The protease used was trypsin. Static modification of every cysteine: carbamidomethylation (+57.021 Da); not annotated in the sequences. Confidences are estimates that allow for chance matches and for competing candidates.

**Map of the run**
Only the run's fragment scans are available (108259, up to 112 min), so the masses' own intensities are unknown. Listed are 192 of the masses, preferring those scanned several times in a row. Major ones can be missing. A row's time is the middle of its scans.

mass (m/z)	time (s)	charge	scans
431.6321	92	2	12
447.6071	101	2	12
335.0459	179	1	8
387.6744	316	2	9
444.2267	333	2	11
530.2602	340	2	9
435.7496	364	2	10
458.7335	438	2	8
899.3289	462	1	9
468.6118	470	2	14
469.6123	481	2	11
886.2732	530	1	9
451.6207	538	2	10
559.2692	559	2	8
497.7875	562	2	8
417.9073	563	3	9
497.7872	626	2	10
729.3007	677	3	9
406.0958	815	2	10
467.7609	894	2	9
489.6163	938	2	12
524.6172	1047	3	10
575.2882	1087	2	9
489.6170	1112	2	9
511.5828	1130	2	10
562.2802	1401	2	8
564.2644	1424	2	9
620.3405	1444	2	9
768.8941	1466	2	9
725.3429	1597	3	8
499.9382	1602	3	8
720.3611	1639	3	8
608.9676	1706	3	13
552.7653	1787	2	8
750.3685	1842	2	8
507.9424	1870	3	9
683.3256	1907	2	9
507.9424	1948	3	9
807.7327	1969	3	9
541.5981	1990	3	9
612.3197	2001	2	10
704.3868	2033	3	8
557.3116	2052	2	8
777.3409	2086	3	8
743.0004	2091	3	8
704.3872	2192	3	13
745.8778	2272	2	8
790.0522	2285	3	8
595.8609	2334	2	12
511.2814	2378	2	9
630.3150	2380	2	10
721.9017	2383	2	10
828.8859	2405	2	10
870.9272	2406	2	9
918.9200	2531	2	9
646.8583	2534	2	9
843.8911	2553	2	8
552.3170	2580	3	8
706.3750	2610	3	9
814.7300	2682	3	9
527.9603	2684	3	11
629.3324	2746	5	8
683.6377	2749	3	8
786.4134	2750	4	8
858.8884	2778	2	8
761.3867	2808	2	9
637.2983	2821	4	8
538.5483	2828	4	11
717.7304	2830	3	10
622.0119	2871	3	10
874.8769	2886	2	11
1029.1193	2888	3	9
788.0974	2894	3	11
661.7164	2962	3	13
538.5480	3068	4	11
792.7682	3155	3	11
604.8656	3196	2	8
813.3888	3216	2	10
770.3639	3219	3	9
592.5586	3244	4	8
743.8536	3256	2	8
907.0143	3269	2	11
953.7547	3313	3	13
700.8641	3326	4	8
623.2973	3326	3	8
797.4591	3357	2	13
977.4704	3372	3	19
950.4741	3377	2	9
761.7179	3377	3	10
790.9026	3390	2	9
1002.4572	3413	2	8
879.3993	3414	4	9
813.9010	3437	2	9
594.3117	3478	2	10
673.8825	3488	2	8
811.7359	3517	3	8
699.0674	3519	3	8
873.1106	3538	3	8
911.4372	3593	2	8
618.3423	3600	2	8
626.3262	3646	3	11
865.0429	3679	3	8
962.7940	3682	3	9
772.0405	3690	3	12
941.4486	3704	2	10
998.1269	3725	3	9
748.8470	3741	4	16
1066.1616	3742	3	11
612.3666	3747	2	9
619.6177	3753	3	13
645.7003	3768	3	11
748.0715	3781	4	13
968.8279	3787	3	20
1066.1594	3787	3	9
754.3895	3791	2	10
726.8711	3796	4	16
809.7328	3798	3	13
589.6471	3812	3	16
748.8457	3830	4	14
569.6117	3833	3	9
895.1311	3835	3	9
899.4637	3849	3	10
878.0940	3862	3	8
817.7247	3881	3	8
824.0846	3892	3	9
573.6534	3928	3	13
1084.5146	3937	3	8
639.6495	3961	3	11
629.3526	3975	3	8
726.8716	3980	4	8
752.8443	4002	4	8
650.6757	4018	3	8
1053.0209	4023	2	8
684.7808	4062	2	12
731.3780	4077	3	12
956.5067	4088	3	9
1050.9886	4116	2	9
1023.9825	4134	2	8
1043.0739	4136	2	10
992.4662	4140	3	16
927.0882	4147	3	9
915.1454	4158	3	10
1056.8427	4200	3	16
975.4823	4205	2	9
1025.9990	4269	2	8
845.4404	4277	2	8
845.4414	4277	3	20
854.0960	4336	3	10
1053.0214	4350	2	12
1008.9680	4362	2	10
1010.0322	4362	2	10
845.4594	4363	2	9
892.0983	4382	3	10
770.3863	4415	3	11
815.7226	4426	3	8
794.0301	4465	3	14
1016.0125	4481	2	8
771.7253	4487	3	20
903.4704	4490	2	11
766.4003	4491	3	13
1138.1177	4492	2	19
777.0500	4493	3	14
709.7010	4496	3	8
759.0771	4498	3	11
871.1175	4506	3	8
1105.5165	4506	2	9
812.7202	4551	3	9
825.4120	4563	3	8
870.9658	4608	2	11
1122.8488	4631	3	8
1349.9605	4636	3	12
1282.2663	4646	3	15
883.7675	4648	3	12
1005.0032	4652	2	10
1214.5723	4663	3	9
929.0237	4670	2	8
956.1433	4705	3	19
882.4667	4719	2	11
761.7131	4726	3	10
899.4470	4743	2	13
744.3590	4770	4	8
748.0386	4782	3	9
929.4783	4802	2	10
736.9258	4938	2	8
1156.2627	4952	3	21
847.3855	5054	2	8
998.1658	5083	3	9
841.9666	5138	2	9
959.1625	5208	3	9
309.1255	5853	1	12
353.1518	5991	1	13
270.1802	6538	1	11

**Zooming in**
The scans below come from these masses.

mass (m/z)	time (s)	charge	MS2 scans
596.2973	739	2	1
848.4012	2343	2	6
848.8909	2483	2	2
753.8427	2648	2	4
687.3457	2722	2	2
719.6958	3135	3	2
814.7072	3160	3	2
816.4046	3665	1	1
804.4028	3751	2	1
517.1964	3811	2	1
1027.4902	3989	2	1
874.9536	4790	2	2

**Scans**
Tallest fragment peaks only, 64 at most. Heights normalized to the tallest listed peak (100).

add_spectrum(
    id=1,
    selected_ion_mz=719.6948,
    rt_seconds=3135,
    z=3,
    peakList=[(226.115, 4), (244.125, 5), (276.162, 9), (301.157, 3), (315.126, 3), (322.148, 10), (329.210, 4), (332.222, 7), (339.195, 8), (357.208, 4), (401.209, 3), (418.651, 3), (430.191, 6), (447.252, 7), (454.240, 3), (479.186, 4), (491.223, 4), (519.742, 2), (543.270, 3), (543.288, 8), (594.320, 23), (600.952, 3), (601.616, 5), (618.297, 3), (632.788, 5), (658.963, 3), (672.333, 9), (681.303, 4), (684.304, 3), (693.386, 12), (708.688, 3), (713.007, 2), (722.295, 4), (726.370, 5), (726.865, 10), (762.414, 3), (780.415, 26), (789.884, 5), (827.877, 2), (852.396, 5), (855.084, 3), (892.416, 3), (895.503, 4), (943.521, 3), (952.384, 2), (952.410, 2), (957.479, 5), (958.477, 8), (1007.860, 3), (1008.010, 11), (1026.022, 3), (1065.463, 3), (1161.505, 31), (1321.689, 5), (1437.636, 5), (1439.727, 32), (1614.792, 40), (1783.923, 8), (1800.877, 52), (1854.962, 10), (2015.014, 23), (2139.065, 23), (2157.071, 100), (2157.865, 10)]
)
Assigned peaks: prec at 2157.071; y15 at 1800.877; y14 at 1614.792; y7 at 780.415; y5 at 594.320; y17 at 2015.014; y6 at 693.386; y17^2 at 1008.010; y17^3 at 672.333; b4-18 at 339.195; b5 at 543.288; y4 at 447.252; y3 at 332.222; KDAD internal at 430.191; b3 at 244.125; b11^2 at 632.788; y16^2 at 957.479; y13^2 at 726.370; b4 at 357.208; WYE internal at 479.186; b3-18 at 226.115; y7-18 at 762.414; y15-17^2 at 892.416
Call: AATIWYEKDADLSVFDGKK (very strong)

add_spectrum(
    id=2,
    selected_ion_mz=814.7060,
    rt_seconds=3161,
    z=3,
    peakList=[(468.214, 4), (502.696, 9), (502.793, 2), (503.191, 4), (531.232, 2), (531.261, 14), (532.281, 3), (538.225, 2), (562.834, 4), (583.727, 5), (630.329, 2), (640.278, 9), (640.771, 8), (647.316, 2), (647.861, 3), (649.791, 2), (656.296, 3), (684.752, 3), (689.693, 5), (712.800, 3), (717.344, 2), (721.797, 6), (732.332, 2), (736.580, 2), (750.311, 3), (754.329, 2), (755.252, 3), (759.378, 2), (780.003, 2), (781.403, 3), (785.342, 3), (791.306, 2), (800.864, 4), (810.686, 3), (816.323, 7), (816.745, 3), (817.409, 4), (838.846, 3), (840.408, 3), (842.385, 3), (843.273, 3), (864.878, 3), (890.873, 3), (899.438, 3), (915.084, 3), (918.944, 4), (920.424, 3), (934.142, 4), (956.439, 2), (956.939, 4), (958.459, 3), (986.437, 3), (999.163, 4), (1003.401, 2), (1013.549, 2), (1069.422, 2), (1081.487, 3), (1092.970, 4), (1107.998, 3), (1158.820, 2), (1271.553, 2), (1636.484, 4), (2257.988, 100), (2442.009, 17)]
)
Assigned peaks: y19 at 2257.988; y4 at 531.261; b17^2 13C at 956.939; y14^2 at 840.408; b15^2 at 842.385; y5 at 630.329; b17^2 at 956.439; b13^2 at 732.332; y6 at 759.378
Call: AIPCYGTTHADYIYGEVPCVR (strong); or SIPCYGTTHADYIFGEVPCVR (very weak)

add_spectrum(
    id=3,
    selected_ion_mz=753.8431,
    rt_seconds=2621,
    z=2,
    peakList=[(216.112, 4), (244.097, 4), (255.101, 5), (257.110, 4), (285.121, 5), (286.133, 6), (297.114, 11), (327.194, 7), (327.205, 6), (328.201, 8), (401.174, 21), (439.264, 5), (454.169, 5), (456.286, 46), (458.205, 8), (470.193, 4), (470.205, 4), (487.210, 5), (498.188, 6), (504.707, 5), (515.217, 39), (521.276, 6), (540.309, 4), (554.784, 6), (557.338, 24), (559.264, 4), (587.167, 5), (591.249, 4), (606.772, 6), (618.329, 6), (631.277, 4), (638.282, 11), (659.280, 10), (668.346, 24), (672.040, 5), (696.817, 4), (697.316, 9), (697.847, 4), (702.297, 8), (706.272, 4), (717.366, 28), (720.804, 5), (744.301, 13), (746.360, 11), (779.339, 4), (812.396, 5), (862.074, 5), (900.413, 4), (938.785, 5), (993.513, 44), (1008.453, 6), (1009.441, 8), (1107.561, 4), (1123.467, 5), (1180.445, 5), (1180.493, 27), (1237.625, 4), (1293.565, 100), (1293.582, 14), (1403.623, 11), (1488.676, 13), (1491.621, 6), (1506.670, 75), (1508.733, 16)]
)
Assigned peaks: y4 at 456.286; y6 at 717.366; y10 at 1180.493; y5 at 557.338; y11 at 1293.582; y11-18^2 at 638.282; b6 at 659.280; b3 at 327.205; y8 at 1008.453; y4-17 at 439.264; y9 at 1123.467; y12^2 at 696.817; y5-17 at 540.309
Call: NVLGDCMCTPALR (very strong)

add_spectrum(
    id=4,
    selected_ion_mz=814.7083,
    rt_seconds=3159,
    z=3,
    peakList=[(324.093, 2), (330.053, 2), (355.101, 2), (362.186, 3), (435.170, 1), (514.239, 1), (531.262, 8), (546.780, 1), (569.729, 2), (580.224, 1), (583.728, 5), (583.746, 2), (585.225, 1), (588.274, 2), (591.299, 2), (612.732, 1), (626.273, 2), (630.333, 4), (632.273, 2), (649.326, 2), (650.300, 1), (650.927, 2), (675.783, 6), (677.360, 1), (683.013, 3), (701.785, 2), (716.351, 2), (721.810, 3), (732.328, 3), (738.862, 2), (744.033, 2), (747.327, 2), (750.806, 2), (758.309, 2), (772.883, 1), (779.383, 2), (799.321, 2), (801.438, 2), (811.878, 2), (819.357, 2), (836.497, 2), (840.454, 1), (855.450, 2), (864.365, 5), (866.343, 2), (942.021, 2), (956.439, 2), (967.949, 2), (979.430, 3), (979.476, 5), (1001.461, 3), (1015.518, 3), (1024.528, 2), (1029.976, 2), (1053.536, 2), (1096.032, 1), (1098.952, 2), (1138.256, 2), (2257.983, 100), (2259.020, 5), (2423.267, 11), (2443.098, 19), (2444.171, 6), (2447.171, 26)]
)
Same precursor as scan 2 and at about the same time. Shared peaks include scan 2's b13^2, b17^2, y4, y5 and y19.
Assigned peaks: y19 at 2257.983; y4 at 531.262; b12^2 at 675.783; y8 at 979.476; y5 at 630.333; b13^2 at 732.328; b9 at 1001.461; b17^2 at 956.439; y4-17 at 514.239; y9^2 at 546.780
Call: AIPCYGTTHADYIYGEVPCVR (strong)

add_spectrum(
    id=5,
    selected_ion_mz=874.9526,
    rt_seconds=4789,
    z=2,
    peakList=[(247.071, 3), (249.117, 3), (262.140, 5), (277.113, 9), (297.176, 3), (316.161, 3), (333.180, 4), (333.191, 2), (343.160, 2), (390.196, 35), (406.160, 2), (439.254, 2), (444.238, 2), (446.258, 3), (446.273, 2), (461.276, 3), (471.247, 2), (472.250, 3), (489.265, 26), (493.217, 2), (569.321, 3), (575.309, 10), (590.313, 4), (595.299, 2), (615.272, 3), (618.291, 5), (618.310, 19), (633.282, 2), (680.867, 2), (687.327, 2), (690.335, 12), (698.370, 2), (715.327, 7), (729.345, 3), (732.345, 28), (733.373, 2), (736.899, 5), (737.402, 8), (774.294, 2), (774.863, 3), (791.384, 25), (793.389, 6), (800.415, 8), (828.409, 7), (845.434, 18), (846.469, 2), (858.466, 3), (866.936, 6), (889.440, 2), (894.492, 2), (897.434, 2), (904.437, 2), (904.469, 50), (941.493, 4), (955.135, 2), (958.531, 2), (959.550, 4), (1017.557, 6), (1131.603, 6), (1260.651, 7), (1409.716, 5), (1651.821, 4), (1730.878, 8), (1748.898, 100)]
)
Assigned peaks: prec at 1748.898; y8 at 904.469; b3 at 390.196; b6 at 732.345; b4 at 489.265; y7 at 791.384; b5 at 618.310; b7 at 845.434; y6 at 690.335; y5 at 575.309; b2 at 277.113; y13^2 13C at 737.402; b7-17 at 828.409; b6-17 at 715.327; y11 at 1260.651; y9 at 1017.557; y10 at 1131.603; y13^2 at 736.899; a5 at 590.313; b8-17 at 941.493; a4 at 461.276; y3-17 at 316.161; b8 at 958.531; y3 at 333.191; VEN internal at 343.160; y4 at 446.273
Call: FELVENILTDEIASR (very strong)

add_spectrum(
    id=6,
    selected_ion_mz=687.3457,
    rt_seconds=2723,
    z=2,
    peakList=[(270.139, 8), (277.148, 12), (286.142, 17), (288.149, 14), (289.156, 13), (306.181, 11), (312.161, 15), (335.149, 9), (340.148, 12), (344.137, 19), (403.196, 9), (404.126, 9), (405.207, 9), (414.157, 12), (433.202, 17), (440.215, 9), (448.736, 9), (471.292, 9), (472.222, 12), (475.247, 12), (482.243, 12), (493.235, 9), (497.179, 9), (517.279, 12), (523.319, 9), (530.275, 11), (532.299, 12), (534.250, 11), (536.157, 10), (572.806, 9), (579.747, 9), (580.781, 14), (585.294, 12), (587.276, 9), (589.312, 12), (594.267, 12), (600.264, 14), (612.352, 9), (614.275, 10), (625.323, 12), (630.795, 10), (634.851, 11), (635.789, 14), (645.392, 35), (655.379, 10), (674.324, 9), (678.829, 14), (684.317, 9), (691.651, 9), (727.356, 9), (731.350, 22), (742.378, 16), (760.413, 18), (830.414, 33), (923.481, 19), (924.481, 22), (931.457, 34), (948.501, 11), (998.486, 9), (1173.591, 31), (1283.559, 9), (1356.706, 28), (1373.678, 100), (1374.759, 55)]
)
Assigned peaks: y7 at 645.392; y11 at 1173.591; y9 13C at 924.481; y9 at 923.481; y8 at 760.413; b4-18 at 433.202; prec-17^2 at 678.829; y6 at 532.299; b5 at 614.275; b9 at 998.486
Call: SISYYDLGVATGK (very strong)

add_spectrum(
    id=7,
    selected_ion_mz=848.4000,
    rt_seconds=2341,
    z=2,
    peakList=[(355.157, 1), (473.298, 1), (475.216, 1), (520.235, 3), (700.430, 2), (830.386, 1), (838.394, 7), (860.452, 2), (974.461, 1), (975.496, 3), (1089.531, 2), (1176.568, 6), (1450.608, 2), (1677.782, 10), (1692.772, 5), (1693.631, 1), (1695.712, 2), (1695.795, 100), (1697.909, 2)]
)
Assigned peaks: prec at 1695.795; y10 at 1176.568; y8 at 975.496; b5 at 520.235; y9 at 1089.531; y6 at 700.430; y7 at 860.452; b13 at 1450.608; b4-18 at 355.157; y4 at 473.298
Call: IGDSFSNDCNIQVVK (strong)

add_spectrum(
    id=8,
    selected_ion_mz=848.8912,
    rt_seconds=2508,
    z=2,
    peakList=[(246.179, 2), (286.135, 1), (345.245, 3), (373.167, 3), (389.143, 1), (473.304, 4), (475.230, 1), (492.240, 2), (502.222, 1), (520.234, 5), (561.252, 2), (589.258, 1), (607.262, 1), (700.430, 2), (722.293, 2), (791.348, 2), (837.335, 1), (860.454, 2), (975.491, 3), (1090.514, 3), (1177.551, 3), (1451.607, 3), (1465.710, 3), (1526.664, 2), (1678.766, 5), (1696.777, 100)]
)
Relative to scan 7, the neutral mass is about 0.98 Da heavier. Shared peaks include that scan's b5, y4, y6, y7 and y8. Moved by the same mass: that scan's b13 to 1451.607, y9 to 1090.514, y10 to 1177.551.
Assigned peaks: prec at 1696.777; b5 at 520.234; y4 at 473.304; b13 at 1451.607; y9 at 1090.514; y8 at 975.491; b4 at 373.167; y10 at 1177.551; y3 at 345.245; a5 at 492.240; b7 at 722.293; y7 at 860.454; y13 at 1526.664; y6 at 700.430; y2 at 246.179; b3 at 286.135; b5-18 at 502.222; b8 at 837.335; b6 at 607.262; b6-18 at 589.258
Call: IGDSFSN(+0.98)DCNIQVVK (very strong)

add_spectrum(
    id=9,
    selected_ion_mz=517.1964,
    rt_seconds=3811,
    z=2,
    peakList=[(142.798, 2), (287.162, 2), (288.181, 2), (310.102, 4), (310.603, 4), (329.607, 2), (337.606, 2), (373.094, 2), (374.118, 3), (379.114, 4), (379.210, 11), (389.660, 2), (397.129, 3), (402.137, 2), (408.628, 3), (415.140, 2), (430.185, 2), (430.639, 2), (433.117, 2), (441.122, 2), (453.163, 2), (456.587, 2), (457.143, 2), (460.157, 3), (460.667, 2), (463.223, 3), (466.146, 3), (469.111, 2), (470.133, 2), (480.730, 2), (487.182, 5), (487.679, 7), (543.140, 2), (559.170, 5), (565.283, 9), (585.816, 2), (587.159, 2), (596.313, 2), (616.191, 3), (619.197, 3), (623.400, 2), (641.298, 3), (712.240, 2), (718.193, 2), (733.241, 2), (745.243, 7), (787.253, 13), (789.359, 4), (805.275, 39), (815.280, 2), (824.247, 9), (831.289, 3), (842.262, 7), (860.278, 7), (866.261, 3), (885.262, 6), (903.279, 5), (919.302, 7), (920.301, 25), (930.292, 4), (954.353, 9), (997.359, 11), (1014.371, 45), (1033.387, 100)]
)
Assigned peaks: none made
Call: no reliable match

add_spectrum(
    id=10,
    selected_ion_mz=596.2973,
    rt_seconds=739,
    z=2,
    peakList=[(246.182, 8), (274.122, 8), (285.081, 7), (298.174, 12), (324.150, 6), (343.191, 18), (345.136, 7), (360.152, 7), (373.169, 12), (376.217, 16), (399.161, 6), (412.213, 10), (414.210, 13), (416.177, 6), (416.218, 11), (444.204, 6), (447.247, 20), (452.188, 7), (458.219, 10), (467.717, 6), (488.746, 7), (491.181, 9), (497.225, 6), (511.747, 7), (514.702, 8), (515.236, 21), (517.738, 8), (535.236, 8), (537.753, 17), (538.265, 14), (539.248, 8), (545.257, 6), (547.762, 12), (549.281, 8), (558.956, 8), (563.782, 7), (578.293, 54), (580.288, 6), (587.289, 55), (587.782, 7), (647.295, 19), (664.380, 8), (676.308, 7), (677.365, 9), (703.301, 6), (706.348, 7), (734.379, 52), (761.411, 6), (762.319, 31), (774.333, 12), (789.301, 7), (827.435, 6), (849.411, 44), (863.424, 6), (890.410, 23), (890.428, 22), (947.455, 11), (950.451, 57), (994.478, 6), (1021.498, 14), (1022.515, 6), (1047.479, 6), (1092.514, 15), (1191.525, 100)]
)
Assigned peaks: y9 at 950.451; prec-18^2 at 587.289; y5 at 578.293; y7 at 734.379; y8 at 849.411; b6 at 515.236; y4 at 447.247; b4 at 343.191; y11-18^2 at 537.753; y3 at 376.217; y11 at 1092.514; y10 at 1021.498; y11-17^2 at 538.265; TDGV internal at 373.169; b5 at 458.219; y6 at 677.365; ATDG internal at 345.136; prec-17^2 at 587.782; b6-18 at 497.225
Call: VAATDGVMAQTK (very strong)

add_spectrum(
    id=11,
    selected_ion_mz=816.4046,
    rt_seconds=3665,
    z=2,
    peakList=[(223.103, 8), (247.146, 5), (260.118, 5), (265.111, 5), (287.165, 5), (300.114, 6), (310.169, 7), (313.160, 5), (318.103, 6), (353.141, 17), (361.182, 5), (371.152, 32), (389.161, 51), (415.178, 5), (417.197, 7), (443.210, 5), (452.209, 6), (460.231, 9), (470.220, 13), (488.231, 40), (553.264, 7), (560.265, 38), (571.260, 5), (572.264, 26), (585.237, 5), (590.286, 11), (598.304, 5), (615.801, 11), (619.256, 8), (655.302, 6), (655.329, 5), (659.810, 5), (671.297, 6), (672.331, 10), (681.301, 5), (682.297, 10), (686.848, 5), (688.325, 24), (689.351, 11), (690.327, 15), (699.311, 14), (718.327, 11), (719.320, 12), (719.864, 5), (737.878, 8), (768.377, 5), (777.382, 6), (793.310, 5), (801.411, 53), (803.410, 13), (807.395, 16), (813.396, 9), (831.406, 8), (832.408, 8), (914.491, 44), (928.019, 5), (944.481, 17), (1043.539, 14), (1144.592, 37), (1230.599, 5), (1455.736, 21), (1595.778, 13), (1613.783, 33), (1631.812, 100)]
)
Assigned peaks: prec at 1631.812; y6 at 801.411; b4 at 389.161; y7 at 914.491; b5 at 488.231; y4 at 560.265; y9 at 1144.592; b4-18 at 371.152; y5 at 688.325; y12-18 at 1455.736; b9 at 944.481; prec-18^2 at 807.395; a7 at 690.327; y8 at 1043.539; b5-18 at 470.220; a8 at 803.410; b7 at 718.327; b8-18 at 813.396; b8 13C at 832.408; b8 at 831.406; y2 at 310.169; STEV internal at 417.197; y5-17 at 671.297; b6-18 at 571.260; b3 at 260.118; y11^2 at 686.848
Call: ASTEVTELIQSYYK (very strong)

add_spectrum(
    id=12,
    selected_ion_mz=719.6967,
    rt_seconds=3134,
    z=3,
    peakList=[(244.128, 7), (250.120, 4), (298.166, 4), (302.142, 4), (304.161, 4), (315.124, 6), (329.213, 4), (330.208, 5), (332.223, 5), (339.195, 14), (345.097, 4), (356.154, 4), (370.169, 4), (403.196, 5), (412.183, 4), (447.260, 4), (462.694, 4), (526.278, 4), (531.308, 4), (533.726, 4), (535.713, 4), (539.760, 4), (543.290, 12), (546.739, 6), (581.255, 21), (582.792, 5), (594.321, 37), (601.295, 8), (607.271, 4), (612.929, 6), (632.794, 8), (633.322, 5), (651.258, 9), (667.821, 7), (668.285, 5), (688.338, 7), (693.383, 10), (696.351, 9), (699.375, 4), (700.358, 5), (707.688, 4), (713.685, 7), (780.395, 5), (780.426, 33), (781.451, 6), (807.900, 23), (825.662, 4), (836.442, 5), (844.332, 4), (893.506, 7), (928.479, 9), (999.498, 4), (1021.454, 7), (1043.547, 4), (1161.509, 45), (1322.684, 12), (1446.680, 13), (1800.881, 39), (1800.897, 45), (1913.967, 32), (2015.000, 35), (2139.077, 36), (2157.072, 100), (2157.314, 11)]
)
The same precursor as scan 1 and at about the same time. Shared peaks include that scan's b11^2, y3, y4, y5, y6, y7, y15 and y17.
Assigned peaks: prec at 2157.072; y15 at 1800.881; y5 at 594.321; y17 at 2015.000; y7 at 780.426; y16 at 1913.967; y14^2 at 807.900; b13-18 at 1446.680; y12 at 1322.684; b5 at 543.290; y6 at 693.383; b11^2 at 632.794; b3 at 244.128; prec-18^3 at 713.685; b6-18 at 688.338; y8 at 893.506; y3 at 332.223; y17-17^2 at 999.498; b9^2 at 539.760; y4 at 447.260; y18^2 at 1043.547
Call: AATIWYEKDADLSVFDGKK (very strong)

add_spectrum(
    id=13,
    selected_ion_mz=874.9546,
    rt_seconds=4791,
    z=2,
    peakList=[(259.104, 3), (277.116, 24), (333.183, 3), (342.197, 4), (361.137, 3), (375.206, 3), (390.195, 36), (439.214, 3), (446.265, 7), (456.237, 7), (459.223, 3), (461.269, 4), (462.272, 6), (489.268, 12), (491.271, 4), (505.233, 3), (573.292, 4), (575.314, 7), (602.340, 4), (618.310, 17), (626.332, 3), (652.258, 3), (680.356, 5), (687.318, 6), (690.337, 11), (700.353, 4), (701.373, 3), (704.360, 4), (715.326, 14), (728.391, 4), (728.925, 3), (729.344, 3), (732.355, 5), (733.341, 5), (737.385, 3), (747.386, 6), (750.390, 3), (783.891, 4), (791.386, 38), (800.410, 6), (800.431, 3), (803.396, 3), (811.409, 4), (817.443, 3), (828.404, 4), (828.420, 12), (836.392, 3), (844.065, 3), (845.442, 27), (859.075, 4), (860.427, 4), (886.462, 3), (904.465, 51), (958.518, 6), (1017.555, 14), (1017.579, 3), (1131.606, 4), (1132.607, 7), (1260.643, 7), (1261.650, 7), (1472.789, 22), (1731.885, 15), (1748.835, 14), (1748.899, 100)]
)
Same precursor as scan 5 and at about the same time. The peaks in common include that scan's y4, y5, y6, y7, y8, y9, y10 and y11.
Assigned peaks: prec at 1748.899; y8 at 904.465; y7 at 791.386; b3 at 390.195; b7 at 845.442; b2 at 277.116; y13 at 1472.789; b5 at 618.310; y9 at 1017.555; b6-17 at 715.326; b4 at 489.268; b7-17 at 828.420; y6 at 690.337; y4 at 446.265; y5 at 575.314; y11 13C at 1261.650; y11 at 1260.643; b8 at 958.518; y12^2 at 680.356; b6 at 732.355; a6 at 704.360; y13-17^2 at 728.391; y10 at 1131.606; b2-18 at 259.104; y3 at 333.183; a7 at 817.443; y8-18 at 886.462
Call: FELVENILTDEIASR (very strong)

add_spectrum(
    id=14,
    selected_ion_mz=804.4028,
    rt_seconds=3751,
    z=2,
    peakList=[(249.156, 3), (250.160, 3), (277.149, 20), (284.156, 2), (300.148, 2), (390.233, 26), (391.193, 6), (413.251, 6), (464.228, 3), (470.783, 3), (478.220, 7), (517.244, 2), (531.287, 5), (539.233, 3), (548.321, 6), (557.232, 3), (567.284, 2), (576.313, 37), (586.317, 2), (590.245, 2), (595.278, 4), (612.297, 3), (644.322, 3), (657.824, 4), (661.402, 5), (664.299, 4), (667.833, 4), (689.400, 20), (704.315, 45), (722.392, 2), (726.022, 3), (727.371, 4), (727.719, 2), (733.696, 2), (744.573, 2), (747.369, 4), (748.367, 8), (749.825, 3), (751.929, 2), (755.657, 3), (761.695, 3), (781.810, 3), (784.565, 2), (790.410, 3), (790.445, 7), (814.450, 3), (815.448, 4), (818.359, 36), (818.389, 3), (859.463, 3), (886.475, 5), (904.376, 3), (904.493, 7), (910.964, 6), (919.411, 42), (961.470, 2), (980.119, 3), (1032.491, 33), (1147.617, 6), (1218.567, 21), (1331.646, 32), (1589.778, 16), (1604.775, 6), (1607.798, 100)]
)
Assigned peaks: prec at 1607.798; y6 at 704.315; y8 at 919.411; b4 at 576.313; y7 at 818.359; y9 at 1032.491; y11 at 1331.646; b3 at 390.233; y10 at 1218.567; b5 at 689.400; b2 at 277.149; y4 at 478.220; b6 at 790.445; b7 at 904.493; LWL internal at 413.251; a4 at 548.321; y3 at 391.193; b7-18 at 886.475; a5 at 661.402; y11-17^2 at 657.824; a2 at 249.156; y5-17 at 590.245
Call: LYLWLTNPESSER (very strong)

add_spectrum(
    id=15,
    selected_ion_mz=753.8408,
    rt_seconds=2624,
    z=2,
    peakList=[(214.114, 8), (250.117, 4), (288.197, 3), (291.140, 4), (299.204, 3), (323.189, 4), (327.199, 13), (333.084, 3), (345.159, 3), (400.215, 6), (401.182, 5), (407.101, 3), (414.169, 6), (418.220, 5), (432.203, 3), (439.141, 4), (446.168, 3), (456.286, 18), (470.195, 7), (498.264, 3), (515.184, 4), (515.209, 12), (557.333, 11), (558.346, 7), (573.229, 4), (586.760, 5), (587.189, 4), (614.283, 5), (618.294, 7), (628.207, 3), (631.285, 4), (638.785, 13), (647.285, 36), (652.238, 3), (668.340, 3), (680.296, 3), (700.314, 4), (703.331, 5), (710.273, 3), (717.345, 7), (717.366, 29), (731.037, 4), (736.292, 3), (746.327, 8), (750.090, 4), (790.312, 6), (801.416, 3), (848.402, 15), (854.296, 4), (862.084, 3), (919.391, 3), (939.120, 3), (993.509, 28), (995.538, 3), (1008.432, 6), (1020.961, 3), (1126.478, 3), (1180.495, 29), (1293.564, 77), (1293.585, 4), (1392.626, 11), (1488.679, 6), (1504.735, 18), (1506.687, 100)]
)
Same precursor as scan 3 and at about the same time. Shared peaks include that scan's b3, y4, y5, y6, y8, y10 and y11.
Assigned peaks: y11 at 1293.564; y11^2 at 647.285; y10 at 1180.495; y6 at 717.366; y4 at 456.286; y7 at 848.402; b3 at 327.199; y12 at 1392.626; y5 at 557.333; b2 at 214.114; b7 at 790.312; y8 at 1008.432; y2 at 288.197; GDC internal at 333.084; DCM internal at 407.101; LGDC internal at 446.168; a3 at 299.204
Call: NVLGDCMCTPALR (very strong)

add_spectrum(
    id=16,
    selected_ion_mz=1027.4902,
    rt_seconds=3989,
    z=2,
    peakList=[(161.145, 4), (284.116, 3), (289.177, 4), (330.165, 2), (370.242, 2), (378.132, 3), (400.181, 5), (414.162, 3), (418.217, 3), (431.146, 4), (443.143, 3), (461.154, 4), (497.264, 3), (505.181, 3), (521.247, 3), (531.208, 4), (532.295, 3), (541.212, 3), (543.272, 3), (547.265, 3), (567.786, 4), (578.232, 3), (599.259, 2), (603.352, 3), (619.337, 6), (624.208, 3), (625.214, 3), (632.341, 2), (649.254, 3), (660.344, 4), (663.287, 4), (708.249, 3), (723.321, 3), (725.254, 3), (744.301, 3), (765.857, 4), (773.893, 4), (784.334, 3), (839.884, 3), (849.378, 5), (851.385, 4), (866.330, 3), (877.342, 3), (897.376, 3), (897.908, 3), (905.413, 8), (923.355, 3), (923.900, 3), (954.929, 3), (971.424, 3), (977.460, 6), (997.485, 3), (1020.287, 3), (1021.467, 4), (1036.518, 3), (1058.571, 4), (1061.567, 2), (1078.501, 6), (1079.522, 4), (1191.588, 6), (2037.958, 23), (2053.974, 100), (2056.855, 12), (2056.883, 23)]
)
Assigned peaks: none made
Call: unknown

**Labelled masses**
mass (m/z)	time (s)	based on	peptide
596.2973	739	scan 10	VAATDGVMAQTK
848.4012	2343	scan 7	IGDSFSNDCNIQVVK
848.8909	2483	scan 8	IGDSFSN(+0.98)DCNIQVVK
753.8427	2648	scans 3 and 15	NVLGDCMCTPALR
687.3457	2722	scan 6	SISYYDLGVATGK
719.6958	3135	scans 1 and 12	AATIWYEKDADLSVFDGKK
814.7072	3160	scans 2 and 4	AIPCYGTTHADYIYGEVPCVR
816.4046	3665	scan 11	ASTEVTELIQSYYK
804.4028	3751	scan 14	LYLWLTNPESSER
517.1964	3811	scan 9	unknown
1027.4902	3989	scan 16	unknown
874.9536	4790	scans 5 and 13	FELVENILTDEIASR